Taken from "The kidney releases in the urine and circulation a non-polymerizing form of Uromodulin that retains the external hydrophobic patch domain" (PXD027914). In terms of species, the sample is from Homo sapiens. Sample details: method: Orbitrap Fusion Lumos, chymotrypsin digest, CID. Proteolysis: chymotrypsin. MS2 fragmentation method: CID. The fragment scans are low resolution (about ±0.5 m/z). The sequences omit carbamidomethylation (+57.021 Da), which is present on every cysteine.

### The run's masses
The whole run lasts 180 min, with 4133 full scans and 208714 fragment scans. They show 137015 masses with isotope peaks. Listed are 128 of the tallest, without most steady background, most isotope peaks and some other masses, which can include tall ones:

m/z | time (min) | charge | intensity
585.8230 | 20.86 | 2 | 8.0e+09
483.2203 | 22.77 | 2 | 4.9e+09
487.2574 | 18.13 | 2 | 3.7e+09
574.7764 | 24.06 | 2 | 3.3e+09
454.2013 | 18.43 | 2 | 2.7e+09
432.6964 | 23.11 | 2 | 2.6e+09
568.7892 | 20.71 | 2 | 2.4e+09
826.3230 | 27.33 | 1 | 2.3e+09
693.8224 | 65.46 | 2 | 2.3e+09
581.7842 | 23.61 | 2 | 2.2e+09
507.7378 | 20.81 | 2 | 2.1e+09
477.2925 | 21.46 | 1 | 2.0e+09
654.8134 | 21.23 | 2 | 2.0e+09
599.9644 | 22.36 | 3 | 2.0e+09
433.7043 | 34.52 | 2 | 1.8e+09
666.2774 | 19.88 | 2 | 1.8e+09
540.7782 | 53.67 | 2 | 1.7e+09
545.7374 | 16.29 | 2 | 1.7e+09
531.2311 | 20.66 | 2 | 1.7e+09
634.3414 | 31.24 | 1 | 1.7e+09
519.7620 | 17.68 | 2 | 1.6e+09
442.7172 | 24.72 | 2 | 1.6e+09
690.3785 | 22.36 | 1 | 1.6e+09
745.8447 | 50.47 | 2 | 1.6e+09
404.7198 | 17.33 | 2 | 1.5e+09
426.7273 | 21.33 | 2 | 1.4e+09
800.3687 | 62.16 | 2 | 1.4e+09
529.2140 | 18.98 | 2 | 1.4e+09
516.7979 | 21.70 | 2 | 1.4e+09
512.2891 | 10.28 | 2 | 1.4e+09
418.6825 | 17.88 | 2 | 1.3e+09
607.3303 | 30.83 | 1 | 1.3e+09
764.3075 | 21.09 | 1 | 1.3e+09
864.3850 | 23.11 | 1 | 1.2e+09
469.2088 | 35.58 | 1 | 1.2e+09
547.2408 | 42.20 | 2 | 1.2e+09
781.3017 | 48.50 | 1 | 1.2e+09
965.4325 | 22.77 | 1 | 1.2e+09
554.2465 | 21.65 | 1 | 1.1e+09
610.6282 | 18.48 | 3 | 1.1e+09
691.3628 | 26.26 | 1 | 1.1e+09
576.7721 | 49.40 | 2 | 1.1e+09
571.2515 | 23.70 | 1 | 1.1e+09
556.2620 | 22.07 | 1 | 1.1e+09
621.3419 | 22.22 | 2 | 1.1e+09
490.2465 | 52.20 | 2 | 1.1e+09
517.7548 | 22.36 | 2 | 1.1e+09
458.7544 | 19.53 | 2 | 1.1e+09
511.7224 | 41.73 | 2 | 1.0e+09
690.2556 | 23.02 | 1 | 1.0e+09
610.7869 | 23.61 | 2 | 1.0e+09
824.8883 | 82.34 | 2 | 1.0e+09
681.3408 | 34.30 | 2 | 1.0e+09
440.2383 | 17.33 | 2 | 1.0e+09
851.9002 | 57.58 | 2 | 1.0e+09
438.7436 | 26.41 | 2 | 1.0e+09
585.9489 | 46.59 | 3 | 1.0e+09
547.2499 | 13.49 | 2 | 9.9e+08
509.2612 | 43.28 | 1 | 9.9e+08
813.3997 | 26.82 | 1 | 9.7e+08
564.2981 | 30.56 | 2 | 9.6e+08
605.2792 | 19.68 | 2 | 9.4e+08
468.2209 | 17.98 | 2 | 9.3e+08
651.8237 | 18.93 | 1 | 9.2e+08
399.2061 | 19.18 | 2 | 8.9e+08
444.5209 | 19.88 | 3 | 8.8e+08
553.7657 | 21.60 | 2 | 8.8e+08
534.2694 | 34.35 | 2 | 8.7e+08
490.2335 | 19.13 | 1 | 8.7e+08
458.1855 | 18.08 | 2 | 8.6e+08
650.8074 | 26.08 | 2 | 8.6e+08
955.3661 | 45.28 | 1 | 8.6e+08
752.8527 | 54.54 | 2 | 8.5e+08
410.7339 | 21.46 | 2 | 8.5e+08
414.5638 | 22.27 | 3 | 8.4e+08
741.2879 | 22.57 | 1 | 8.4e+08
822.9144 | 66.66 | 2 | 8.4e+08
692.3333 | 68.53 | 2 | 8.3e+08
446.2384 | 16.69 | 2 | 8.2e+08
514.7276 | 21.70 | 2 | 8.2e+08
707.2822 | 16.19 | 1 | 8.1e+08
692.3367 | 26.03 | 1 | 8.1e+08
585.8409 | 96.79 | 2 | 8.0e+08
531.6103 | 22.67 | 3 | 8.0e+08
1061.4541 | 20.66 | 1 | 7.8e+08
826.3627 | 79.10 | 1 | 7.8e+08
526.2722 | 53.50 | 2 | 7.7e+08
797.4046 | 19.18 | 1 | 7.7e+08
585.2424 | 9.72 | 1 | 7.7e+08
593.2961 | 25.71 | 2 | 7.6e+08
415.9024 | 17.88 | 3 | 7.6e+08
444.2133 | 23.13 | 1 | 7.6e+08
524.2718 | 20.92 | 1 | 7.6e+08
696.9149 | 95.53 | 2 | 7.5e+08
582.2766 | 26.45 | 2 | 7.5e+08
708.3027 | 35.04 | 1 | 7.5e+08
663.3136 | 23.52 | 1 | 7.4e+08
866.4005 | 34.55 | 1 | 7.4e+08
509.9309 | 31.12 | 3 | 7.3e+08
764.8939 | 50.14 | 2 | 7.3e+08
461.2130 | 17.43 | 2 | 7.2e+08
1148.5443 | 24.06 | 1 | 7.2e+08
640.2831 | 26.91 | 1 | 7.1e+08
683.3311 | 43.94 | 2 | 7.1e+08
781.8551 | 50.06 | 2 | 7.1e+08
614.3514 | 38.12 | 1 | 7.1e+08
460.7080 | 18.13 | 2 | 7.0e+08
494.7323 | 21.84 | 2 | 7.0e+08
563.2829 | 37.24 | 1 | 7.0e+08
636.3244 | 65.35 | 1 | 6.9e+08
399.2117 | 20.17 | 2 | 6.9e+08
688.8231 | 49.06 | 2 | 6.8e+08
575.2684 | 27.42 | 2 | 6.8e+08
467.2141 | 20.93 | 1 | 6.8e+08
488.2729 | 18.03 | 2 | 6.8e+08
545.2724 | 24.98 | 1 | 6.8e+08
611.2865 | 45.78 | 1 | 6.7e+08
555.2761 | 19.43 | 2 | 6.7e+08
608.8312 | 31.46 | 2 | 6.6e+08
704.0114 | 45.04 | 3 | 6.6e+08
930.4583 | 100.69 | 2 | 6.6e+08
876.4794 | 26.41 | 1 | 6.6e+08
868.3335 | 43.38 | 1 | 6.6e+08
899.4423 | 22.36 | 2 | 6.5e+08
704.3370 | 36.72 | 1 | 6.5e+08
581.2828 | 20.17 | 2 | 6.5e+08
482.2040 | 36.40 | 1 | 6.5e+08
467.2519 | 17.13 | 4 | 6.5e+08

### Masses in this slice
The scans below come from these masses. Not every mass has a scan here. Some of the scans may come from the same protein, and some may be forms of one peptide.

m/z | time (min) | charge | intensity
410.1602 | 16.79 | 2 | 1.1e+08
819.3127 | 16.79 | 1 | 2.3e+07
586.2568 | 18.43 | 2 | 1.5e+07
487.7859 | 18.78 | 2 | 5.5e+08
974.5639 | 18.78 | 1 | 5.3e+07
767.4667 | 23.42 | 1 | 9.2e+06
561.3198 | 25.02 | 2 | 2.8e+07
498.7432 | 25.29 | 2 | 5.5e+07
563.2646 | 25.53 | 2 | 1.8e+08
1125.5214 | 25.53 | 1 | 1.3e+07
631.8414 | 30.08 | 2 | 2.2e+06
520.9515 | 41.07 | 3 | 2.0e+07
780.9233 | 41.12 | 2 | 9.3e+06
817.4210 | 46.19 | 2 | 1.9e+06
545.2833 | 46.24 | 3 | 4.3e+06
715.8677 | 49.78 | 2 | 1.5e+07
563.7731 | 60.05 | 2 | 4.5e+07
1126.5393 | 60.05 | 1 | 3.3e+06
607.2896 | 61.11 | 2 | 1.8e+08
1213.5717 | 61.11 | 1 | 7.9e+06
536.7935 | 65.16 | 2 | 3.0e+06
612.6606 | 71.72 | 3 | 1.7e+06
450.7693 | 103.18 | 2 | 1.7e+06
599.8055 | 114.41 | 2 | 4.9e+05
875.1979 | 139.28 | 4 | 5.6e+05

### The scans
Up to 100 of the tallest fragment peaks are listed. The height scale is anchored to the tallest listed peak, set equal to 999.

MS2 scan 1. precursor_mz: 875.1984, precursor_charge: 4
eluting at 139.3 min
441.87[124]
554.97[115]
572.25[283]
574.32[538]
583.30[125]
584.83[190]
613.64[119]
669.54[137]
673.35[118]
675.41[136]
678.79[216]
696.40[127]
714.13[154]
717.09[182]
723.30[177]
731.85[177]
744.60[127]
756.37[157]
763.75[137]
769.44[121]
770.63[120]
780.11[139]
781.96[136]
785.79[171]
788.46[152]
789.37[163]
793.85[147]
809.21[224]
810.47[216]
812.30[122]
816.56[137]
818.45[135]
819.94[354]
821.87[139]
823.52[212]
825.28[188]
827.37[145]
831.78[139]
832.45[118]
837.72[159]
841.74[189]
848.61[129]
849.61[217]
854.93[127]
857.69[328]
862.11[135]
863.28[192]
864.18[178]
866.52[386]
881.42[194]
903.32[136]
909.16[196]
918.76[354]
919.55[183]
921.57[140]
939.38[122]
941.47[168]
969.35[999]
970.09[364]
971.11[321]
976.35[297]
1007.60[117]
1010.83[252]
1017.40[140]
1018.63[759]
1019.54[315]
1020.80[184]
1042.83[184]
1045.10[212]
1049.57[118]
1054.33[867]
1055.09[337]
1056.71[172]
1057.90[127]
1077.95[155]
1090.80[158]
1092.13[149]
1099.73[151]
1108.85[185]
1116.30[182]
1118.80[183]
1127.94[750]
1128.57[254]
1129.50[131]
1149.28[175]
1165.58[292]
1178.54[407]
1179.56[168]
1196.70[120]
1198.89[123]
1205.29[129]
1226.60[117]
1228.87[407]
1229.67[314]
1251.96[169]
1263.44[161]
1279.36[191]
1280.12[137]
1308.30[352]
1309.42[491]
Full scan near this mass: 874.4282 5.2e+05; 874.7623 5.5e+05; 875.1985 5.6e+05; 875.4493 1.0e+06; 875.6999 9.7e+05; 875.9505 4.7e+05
Peak assignments: 572.25 b_5 or b_11^2; 756.37 b_7; 881.42 y_7; 918.76 y_16^2; 941.47 b_9; 969.35 y_17^2; 1018.63 y_18^2; 1054.33 y_19^2; 1116.30 b_21^2; 1127.94 y_20^2; 1196.70 y_10; 1226.60 b_12-18; 1228.87 y_22^2; 1251.96 b_24^2; 1279.36 y_23^2; 1309.42 b_25^2
Candidate: ASRQEPSQGTTTFAVTSILRVAAEDWKKGDTF, high, 99%

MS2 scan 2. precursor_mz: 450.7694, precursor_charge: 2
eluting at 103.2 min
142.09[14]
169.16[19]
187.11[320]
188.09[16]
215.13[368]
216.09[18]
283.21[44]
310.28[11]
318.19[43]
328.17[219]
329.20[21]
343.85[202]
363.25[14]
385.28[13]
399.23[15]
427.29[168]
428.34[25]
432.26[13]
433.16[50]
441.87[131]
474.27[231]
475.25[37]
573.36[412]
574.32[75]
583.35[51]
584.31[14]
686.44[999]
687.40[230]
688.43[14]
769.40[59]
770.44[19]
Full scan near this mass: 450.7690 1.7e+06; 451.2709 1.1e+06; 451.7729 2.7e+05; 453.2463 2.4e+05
Peak assignments: 187.11 a_2; 215.13 b_2; 283.21 b_5-18^2; 318.19 y_2; 328.17 b_3; 343.85 y_5^2; 427.29 b_4; 428.34 b_4 iso1; 441.87 p-18^2; 474.27 y_3; 475.25 y_3 iso1; 573.36 y_4; 574.32 y_4 iso1; 583.35 b_5; 584.31 b_5 iso1; 686.44 y_5; 687.40 y_5 iso1; 769.40 b_6; 770.44 b_6 iso1
Candidate: DVLVRWL, high, 99%

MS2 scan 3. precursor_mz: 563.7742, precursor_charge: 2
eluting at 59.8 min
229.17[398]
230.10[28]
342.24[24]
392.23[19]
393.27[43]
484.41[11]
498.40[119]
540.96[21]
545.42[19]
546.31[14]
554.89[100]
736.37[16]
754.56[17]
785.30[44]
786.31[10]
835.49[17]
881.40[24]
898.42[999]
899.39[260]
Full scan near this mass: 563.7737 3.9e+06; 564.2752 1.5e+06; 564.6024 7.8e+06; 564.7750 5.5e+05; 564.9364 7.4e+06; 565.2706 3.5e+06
Peak assignments: 229.17 y_2; 342.24 y_3; 393.27 b_7^2; 498.40 b_9^2; 554.89 p-18^2; 785.30 b_7; 786.31 b_7 iso1; 881.40 b_8-17; 898.42 b_8; 899.39 b_8 iso1
Candidate: CMVGHEALPL, high, 99%

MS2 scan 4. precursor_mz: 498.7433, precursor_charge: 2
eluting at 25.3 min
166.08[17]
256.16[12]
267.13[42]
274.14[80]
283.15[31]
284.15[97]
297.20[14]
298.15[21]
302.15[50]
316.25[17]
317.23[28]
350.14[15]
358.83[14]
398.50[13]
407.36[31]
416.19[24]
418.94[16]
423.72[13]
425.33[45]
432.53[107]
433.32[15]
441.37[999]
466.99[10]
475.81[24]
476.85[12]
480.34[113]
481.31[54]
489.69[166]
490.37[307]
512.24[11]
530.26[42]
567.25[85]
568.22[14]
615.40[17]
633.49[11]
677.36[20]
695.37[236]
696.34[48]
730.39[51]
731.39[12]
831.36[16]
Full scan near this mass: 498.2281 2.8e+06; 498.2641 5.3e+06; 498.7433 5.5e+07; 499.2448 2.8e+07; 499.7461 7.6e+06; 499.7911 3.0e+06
Peak assignments: 166.08 y_1; 267.13 y_2; 274.14 a_2; 284.15 b_2-18 or y_5^2; 302.15 b_2; 416.19 b_7^2; 441.37 y_7^2; 489.69 p-18^2; 530.26 a_4; 567.25 y_5; 568.22 y_5 iso1; 677.36 y_6-18; 695.37 y_6; 696.34 y_6 iso1; 730.39 b_6; 731.39 b_6 iso1; 831.36 b_7
Candidate: DWKKGDTF, high, 99%

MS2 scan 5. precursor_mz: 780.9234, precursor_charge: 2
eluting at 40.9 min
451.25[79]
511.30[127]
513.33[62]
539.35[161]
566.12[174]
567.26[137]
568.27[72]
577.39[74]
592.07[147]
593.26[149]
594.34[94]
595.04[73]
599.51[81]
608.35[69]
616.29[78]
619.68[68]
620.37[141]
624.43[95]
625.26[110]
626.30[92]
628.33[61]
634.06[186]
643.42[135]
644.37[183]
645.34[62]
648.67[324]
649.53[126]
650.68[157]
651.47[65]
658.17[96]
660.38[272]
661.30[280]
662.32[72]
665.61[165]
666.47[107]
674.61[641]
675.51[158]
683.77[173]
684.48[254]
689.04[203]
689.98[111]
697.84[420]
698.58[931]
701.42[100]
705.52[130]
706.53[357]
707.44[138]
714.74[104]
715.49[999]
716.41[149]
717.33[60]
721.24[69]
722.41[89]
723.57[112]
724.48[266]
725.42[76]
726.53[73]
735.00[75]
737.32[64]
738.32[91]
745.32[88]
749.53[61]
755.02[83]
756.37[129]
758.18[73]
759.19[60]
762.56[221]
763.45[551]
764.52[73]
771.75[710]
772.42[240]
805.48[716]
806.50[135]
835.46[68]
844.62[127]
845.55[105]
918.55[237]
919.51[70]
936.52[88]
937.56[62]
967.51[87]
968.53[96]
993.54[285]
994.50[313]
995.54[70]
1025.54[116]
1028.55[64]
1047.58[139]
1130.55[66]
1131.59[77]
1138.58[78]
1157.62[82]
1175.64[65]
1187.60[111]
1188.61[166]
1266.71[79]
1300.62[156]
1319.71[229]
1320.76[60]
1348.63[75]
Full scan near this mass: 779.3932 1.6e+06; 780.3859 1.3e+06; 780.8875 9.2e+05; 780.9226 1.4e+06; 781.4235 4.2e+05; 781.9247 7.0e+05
Peak assignments: 625.26 b_6-18; 643.42 b_6; 660.38 y_11^2; 715.49 b_12^2 or y_12-18^2; 724.48 y_12^2; 738.32 b_7-18; 756.37 b_7; 771.75 p-18^2; 805.48 y_6; 806.50 y_6 iso1; 835.46 b_8-18; 918.55 y_7; 919.51 y_7 iso1; 1047.58 y_8; 1138.58 b_10; 1157.62 y_9-18; 1175.64 y_9; 1266.71 b_11; 1319.71 y_11; 1320.76 y_11 iso1
Candidate: LQGSQELPREKYL, high, 99%

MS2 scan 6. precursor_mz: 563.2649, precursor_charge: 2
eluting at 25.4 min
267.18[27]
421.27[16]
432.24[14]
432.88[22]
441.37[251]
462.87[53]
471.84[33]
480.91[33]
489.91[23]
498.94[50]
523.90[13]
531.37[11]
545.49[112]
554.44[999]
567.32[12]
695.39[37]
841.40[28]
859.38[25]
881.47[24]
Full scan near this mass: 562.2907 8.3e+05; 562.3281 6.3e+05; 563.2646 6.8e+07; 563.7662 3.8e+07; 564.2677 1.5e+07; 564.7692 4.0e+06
Compared with scan 4, the neutral mass is about 129.04 Da heavier. Shared peaks include that scan's y_2, y_5, y_6 and y_7^2. Moved by the same mass, divided by the ion's charge: that scan's b_6 to 859.38 (b_7 here), b_7^2 to 480.91 (b_8^2 here).
Peak assignments: 267.18 y_2; 421.27 y_4-18; 441.37 y_7^2; 480.91 b_8^2; 489.91 y_8-18^2; 498.94 y_8^2; 554.44 p-18^2; 567.32 y_5; 695.39 y_6; 841.40 b_7-18; 859.38 b_7; 881.47 y_7
Candidate: EDWKKGDTF, high, 99%

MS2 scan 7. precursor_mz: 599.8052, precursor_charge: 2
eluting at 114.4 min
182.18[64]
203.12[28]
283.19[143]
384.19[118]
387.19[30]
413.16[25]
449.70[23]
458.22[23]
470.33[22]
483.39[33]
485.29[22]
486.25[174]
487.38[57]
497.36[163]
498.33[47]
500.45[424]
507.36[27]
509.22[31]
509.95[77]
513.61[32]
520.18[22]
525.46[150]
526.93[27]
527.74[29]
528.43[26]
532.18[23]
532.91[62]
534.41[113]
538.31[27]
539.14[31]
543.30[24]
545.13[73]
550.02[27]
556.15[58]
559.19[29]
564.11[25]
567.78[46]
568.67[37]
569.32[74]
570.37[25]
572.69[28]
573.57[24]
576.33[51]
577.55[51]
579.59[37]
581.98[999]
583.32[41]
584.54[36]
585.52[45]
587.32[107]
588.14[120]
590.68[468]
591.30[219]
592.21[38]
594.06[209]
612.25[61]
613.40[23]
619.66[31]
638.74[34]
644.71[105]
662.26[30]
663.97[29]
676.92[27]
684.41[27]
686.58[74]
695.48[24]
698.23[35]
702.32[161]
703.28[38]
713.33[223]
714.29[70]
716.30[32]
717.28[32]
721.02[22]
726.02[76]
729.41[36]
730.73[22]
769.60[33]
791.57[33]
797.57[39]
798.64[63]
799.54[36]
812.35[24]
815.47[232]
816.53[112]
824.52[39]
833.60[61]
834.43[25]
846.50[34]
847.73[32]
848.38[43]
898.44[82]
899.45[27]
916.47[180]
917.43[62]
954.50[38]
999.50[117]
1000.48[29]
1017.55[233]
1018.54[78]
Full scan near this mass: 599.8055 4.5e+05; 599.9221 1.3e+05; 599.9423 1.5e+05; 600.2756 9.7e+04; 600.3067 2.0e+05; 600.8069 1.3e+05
Peak assignments: 182.18 y_1; 283.19 y_2; 384.19 y_3; 387.19 b_3; 486.25 b_4; 487.38 b_4 iso1; 497.36 y_4; 498.33 y_4 iso1; 569.32 b_5-18; 570.37 b_5-18 iso1; 587.32 b_5; 590.68 p-18^2; 612.25 y_5; 613.40 y_5 iso1; 684.41 b_6-18; 702.32 b_6; 703.28 b_6 iso1; 713.33 y_6; 714.29 y_6 iso1; 812.35 y_7; 815.47 b_7; 816.53 b_7 iso1; 898.44 b_8-18; 899.45 b_8-18 iso1; 916.47 b_8; 917.43 b_8 iso1; 999.50 b_9-18; 1000.48 b_9-18 iso1; 1017.55 b_9; 1018.54 b_9 iso1
Candidate: ICLVTDLTTY, high, 99%

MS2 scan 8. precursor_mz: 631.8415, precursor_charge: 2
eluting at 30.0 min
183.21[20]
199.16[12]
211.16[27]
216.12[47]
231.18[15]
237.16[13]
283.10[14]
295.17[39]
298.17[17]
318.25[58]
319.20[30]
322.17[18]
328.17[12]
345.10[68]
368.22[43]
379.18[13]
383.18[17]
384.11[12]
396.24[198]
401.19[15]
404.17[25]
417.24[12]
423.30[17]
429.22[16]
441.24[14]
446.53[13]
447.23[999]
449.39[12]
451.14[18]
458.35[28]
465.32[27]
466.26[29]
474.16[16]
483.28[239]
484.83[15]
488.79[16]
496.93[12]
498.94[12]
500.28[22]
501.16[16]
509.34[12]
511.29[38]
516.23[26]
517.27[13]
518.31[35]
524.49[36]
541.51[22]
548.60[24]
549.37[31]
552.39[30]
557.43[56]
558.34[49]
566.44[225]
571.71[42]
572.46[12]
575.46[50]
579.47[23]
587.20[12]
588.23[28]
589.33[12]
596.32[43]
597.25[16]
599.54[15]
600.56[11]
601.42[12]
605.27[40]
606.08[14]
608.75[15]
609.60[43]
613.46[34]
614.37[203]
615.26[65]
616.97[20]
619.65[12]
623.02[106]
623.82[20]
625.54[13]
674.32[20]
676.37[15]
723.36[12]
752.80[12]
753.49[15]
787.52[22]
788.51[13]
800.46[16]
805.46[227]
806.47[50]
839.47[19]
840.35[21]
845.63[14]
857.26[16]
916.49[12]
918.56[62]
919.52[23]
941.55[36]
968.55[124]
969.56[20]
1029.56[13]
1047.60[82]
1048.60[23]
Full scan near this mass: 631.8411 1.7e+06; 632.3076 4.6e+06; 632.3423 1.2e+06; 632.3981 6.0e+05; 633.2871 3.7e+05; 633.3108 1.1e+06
Relative to scan 5, this peptide measures about 298.16 Da lighter. Recurring here: that scan's y_6, y_7 and y_8. Moved by the same mass: scan 5's b_6 to 345.10 (b_3 here), b_7 to 458.35 (b_4 here), b_10 to 840.35 (b_7 here), b_11 to 968.55 (b_8 here).
Peak assignments: 216.12 b_2; 295.17 y_2; 345.10 b_3; 458.35 b_4; 552.39 y_4; 566.44 b_9^2; 623.02 p-18^2; 787.52 y_6-18; 788.51 y_6-18 iso1; 805.46 y_6; 806.47 y_6 iso1; 840.35 b_7; 918.56 y_7; 919.52 y_7 iso1; 968.55 b_8; 969.56 b_8 iso1; 1047.60 y_8; 1048.60 y_8 iso1
Candidate: SQELPREKYL, high, 99%

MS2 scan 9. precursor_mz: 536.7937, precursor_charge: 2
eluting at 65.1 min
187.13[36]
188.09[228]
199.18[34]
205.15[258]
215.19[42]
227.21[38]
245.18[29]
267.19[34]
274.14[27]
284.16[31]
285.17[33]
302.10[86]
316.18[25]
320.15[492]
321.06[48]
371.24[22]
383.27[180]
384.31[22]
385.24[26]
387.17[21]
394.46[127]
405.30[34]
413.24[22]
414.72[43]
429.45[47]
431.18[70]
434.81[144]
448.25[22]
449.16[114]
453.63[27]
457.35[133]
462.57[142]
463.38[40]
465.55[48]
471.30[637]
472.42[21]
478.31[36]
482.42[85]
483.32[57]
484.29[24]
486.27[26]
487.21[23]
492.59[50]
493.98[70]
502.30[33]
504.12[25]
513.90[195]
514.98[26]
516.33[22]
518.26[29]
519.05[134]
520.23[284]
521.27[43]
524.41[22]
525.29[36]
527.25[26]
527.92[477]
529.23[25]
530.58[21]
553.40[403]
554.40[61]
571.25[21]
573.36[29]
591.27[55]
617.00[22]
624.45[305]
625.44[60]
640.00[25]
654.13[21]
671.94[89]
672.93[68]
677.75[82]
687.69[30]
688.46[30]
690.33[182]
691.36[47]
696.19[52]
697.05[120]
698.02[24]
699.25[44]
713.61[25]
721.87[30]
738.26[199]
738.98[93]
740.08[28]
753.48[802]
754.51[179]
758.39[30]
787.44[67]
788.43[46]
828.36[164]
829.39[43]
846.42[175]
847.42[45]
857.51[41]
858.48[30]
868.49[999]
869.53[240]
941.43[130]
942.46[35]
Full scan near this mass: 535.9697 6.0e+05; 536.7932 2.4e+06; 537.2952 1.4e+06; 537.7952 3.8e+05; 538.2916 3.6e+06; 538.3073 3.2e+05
Peak assignments: 187.13 y_1-18; 188.09 y_1-17; 199.18 a_2; 205.15 y_1; 227.21 b_2; 302.10 y_2-18; 320.15 y_2; 383.27 b_3; 384.31 b_3 iso1; 431.18 y_3-18; 434.81 b_8^2; 449.16 y_3; 471.30 y_8-18^2; 482.42 b_4; 502.30 y_4-18; 520.23 y_4; 521.27 y_4 iso1; 527.92 p-18^2; 553.40 b_5; 554.40 b_5 iso1; 591.27 y_5; 624.45 b_6; 625.44 b_6 iso1; 690.33 y_6; 691.36 y_6 iso1; 753.48 b_7; 754.51 b_7 iso1; 828.36 y_7-18; 846.42 y_7; 847.42 y_7 iso1; 868.49 b_8; 869.53 b_8 iso1; 941.43 y_8-18
Candidate: ILRVAAEDW, high, 99%

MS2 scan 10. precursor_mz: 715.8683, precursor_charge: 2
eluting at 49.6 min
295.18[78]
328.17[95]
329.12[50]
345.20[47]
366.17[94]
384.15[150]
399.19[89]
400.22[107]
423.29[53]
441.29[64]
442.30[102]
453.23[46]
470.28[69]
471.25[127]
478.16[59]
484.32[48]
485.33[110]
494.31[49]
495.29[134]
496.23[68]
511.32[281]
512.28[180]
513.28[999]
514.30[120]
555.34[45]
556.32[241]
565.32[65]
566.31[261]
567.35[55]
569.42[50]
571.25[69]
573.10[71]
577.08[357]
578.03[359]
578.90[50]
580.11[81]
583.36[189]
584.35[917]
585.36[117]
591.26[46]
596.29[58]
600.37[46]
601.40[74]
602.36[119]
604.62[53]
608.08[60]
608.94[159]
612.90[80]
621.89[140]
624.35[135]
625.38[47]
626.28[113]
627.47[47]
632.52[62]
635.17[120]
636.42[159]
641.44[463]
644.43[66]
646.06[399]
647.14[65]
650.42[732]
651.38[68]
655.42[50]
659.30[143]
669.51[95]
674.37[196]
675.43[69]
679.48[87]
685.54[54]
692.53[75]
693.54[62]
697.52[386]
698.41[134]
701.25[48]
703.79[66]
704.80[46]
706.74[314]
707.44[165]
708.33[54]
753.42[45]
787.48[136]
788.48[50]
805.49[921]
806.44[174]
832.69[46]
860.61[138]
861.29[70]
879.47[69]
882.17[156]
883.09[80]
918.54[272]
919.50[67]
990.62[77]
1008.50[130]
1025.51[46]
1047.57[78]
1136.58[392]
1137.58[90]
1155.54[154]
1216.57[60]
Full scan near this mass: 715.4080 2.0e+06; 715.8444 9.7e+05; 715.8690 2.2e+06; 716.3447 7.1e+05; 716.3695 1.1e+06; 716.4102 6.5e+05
Against scan 5, the neutral mass is about 130.11 Da lighter. Shared peaks include scan 5's y_6, y_7 and y_8. Moved by the same mass: scan 5's b_6 to 513.28 (b_5 here), b_7 to 626.28 (b_6 here), b_10 to 1008.50 (b_9 here), b_11 to 1136.58 (b_10 here).
Peak assignments: 295.18 y_2; 366.17 b_4-18; 384.15 b_4; 423.29 y_3; 495.29 b_5-18; 513.28 b_5; 514.30 b_5 iso1; 626.28 b_6; 627.47 b_6 iso1; 650.42 b_11^2; 706.74 p-18^2; 787.48 y_6-18; 805.49 y_6; 806.44 y_6 iso1; 879.47 b_8; 918.54 y_7; 919.50 y_7 iso1; 1008.50 b_9; 1047.57 y_8; 1136.58 b_10; 1137.58 b_10 iso1
Candidate: [Gln->pyro-Glu]-QGSQELPREKYL, high, 99%

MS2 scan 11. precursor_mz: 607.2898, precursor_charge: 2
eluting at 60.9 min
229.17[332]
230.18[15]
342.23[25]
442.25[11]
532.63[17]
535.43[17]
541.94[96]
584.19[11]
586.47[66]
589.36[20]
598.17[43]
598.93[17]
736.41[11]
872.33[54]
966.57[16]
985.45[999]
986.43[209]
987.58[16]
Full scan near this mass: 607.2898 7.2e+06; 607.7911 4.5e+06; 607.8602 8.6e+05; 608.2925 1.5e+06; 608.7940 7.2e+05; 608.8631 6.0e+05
Compared with scan 3, this peptide measures about 87.03 Da heavier. Shared peaks include scan 3's y_2 and y_3. Moved by the same mass, divided by the ion's charge: that scan's b_7 to 872.33 (b_8 here), b_8 to 985.45 (b_9 here), b_9^2 to 541.94 (b_10^2 here).
Peak assignments: 229.17 y_2; 342.23 y_3; 541.94 b_10^2; 598.17 p-18^2; 872.33 b_8; 985.45 b_9; 986.43 b_9 iso1
Candidate: SCMVGHEALPL, high, 99%

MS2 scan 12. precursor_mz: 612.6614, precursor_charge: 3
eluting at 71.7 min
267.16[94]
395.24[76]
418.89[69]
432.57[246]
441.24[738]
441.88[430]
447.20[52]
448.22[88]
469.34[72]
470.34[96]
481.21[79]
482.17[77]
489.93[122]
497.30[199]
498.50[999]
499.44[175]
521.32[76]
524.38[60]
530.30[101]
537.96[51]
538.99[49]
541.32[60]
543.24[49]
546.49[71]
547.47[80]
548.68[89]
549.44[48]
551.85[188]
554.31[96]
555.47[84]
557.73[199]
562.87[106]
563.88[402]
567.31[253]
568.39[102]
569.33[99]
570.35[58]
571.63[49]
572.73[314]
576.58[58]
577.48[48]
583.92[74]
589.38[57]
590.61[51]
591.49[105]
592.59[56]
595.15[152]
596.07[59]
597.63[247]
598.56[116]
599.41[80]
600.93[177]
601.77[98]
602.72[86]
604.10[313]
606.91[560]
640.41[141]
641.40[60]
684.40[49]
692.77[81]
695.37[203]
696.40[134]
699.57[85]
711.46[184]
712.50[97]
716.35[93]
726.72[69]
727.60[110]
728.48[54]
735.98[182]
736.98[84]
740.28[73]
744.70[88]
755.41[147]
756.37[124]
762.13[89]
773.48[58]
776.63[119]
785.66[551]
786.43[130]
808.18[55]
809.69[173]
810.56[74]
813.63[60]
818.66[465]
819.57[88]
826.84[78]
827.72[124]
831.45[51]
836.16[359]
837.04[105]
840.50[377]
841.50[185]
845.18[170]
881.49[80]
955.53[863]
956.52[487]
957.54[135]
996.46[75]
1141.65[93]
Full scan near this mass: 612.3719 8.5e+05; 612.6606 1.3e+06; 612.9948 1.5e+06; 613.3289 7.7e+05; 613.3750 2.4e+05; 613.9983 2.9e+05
Compared with scan 6, the neutral mass is about 710.45 Da heavier. Recurring here: that scan's y_2, y_5, y_6, y_7, y_7^2 and y_8^2. Moved by the same mass, divided by the ion's charge: that scan's b_8^2 to 836.16 (b_15^2 here).
Peak assignments: 267.16 y_2; 441.24 y_7^2; 470.34 b_4; 498.50 y_8^2; 567.31 y_5; 568.39 y_5 iso1; 606.91 p-18^3; 640.41 b_6; 641.40 b_6 iso1; 695.37 y_6; 699.57 b_12^2; 711.46 b_7; 712.50 b_7 iso1; 762.13 y_13^2; 785.66 b_14^2; 818.66 y_14^2; 836.16 b_15^2; 840.50 b_8; 841.50 b_8 iso1; 881.49 y_7; 955.53 b_9; 956.52 b_9 iso1; 996.46 y_8; 1141.65 b_10
Candidate: SILRVAAEDWKKGDTF, high, 99%

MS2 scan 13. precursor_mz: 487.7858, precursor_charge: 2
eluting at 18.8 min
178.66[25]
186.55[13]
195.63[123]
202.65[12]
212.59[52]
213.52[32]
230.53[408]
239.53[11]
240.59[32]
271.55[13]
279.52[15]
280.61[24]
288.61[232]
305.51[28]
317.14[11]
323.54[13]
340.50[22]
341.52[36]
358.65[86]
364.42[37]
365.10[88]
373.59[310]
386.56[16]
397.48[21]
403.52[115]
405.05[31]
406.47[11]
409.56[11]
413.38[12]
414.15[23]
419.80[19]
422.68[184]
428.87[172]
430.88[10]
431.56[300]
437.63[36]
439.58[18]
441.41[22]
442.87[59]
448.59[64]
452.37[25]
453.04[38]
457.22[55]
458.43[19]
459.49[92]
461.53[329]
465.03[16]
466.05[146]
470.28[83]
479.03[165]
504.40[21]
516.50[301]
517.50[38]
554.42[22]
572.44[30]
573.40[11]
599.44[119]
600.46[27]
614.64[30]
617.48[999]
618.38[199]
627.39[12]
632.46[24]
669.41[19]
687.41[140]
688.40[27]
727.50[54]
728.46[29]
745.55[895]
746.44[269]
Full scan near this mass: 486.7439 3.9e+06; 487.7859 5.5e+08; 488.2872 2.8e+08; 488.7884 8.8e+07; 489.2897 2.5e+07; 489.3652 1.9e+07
Peak assignments: 230.53 b_2 or b_4^2; 288.61 y_2; 340.50 b_3-18; 341.52 b_3-17; 358.65 b_3; 373.59 y_6^2; 403.52 y_3; 422.68 b_7^2; 441.41 b_4-18; 459.49 b_4; 479.03 p-18^2; 516.50 y_4; 517.50 y_4 iso1; 554.42 b_5-18; 572.44 b_5; 573.40 b_5 iso1; 617.48 y_5; 618.38 y_5 iso1; 687.41 b_6; 688.40 b_6 iso1; 745.55 y_6; 746.44 y_6 iso1
Candidate: TQKTIDRL, high, 99%

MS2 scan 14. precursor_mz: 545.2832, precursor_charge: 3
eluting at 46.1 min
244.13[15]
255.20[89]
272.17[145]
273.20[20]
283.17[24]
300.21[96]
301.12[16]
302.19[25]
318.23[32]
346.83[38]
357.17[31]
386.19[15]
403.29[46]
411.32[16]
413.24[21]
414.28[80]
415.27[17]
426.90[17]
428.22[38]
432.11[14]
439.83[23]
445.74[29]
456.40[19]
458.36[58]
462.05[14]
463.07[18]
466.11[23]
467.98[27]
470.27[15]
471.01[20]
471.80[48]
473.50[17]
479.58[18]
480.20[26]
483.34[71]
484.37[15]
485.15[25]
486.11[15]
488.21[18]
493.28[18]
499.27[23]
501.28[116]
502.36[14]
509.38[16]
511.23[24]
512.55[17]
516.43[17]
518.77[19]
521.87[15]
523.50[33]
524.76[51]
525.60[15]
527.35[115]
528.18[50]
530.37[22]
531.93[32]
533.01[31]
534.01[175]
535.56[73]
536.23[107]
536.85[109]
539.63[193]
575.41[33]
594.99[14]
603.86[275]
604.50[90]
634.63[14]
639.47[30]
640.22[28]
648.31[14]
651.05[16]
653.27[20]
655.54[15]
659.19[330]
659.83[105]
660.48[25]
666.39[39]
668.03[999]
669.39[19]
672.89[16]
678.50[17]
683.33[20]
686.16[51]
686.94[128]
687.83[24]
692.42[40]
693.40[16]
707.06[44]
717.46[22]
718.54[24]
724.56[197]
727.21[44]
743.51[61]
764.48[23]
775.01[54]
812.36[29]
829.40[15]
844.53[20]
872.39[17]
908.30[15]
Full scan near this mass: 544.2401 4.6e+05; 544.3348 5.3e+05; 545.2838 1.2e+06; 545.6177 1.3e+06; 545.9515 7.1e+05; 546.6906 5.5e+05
Peak assignments: 272.17 a_2; 300.21 b_2; 428.22 b_3; 531.93 y_8^2; 539.63 p-18^3; 575.41 y_9^2; 603.86 y_10^2; 659.19 y_11-18^2 or y_11-17^2; 668.03 y_11^2; 692.42 y_5; 693.40 y_5 iso1; 724.56 y_12^2
Candidate: WLQGSQELPREKY, high, 99%

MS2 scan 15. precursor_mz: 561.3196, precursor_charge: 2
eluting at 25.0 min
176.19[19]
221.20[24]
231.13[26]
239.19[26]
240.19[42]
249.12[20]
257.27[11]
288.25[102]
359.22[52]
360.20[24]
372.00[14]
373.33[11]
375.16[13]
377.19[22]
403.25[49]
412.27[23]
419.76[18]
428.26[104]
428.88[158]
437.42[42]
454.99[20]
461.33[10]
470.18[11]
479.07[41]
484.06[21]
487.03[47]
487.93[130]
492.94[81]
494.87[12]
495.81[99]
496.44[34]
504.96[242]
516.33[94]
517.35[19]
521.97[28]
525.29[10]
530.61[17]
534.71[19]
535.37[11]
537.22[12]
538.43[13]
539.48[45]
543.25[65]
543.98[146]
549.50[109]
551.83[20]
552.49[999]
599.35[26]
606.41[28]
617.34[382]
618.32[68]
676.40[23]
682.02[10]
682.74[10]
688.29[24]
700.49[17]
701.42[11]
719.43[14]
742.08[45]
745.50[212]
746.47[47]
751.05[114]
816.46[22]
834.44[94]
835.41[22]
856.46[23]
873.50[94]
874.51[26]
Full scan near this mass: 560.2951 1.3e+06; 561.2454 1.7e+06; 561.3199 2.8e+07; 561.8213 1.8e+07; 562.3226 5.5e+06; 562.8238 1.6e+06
Relative to scan 13, the neutral mass is about 147.07 Da heavier. Recurring here: that scan's y_2, y_3, y_4, y_5 and y_6. Moved by the same mass, divided by the ion's charge: that scan's b_4 to 606.41 (b_5 here), b_5 to 719.43 (b_6 here), b_6 to 834.44 (b_7 here), b_7^2 to 495.81 (b_8^2 here).
Peak assignments: 221.20 a_2; 231.13 b_2-18; 249.12 b_2; 288.25 y_2; 359.22 b_3-18; 377.19 b_3; 403.25 y_3; 428.26 y_7-18^2; 437.42 y_7^2; 487.93 y_8^2; 495.81 b_8^2; 516.33 y_4; 517.35 y_4 iso1; 552.49 p-18^2; 599.35 y_5-18; 606.41 b_5; 617.34 y_5; 618.32 y_5 iso1; 719.43 b_6; 745.50 y_6; 746.47 y_6 iso1; 816.46 b_7-18; 834.44 b_7; 835.41 b_7 iso1; 856.46 y_7-17; 873.50 y_7; 874.51 y_7 iso1
Candidate: FTQKTIDRL, high, 99%

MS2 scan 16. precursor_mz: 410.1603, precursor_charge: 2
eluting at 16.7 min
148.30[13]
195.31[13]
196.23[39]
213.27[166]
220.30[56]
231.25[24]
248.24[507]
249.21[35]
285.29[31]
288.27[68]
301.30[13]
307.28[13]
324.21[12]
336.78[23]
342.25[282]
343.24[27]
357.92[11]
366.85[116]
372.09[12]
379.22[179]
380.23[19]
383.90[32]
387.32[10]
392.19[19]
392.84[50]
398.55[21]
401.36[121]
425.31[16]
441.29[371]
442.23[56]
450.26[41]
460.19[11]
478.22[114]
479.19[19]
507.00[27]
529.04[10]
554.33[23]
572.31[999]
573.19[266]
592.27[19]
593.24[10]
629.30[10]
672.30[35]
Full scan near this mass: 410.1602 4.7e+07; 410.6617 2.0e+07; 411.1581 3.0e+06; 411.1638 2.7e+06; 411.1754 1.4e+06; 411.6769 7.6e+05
Peak assignments: 220.30 a_2; 248.24 b_2; 285.29 y_2; 342.25 y_3; 366.85 y_6^2; 379.22 b_3; 380.23 b_3 iso1; 401.36 p-18^2; 441.29 y_4; 442.23 y_4 iso1; 450.26 a_4; 478.22 b_4; 479.19 b_4 iso1; 554.33 y_5-18; 572.31 y_5; 573.19 y_5 iso1; 672.30 b_6
Candidate: SCMVGHE, high, 99%

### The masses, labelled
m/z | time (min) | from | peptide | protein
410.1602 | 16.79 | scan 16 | SCMVGHE | IGHA1 (or a close relative)
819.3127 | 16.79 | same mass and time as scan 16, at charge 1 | SCMVGHE | IGHA1 (or a close relative)
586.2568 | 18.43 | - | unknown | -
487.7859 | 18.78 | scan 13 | TQKTIDRL | IGHA1 (or a close relative)
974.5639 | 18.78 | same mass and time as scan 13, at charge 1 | TQKTIDRL | IGHA1 (or a close relative)
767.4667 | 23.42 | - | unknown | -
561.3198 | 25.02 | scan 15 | FTQKTIDRL | IGHA1 (or a close relative)
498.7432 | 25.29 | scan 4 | DWKKGDTF | IGHA1
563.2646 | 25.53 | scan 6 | EDWKKGDTF | IGHA1
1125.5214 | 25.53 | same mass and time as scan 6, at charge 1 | EDWKKGDTF | IGHA1
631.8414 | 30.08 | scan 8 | SQELPREKYL | IGHA1 (or a close relative)
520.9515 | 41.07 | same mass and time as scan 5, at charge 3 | LQGSQELPREKYL | IGHA1 (or a close relative)
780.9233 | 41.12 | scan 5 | LQGSQELPREKYL | IGHA1 (or a close relative)
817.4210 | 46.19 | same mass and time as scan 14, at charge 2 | WLQGSQELPREKY | IGHA1 (or a close relative)
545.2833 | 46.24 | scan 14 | WLQGSQELPREKY | IGHA1 (or a close relative)
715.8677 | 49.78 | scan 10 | [Gln->pyro-Glu]-QGSQELPREKYL | IGHA1 (or a close relative)
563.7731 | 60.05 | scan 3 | CMVGHEALPL | IGHA1 (or a close relative)
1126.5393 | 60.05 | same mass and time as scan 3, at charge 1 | CMVGHEALPL | IGHA1 (or a close relative)
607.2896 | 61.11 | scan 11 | SCMVGHEALPL | IGHA1 (or a close relative)
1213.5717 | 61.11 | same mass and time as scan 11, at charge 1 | SCMVGHEALPL | IGHA1 (or a close relative)
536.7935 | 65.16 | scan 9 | ILRVAAEDW | IGHA1 (or a close relative)
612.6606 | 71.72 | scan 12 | SILRVAAEDWKKGDTF | IGHA1
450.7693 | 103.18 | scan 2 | DVLVRWL | IGHA1 (or a close relative)
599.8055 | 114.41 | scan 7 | ICLVTDLTTY | -
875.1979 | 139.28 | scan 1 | ASRQEPSQGTTTFAVTSILRVAAEDWKKGDTF | IGHA1

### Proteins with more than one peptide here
- Scans 1, 2, 3, 4, 5, 6, 8, 9, 10, 11, 12, 13, 14, 15 and 16: 15 peptides of Immunoglobulin heavy constant alpha 1 (IGHA1, P01876). These scans cover residues 259-277, 280-322 and 324-332 of its 398 residues. 11 of the peptides could also come from a close relative.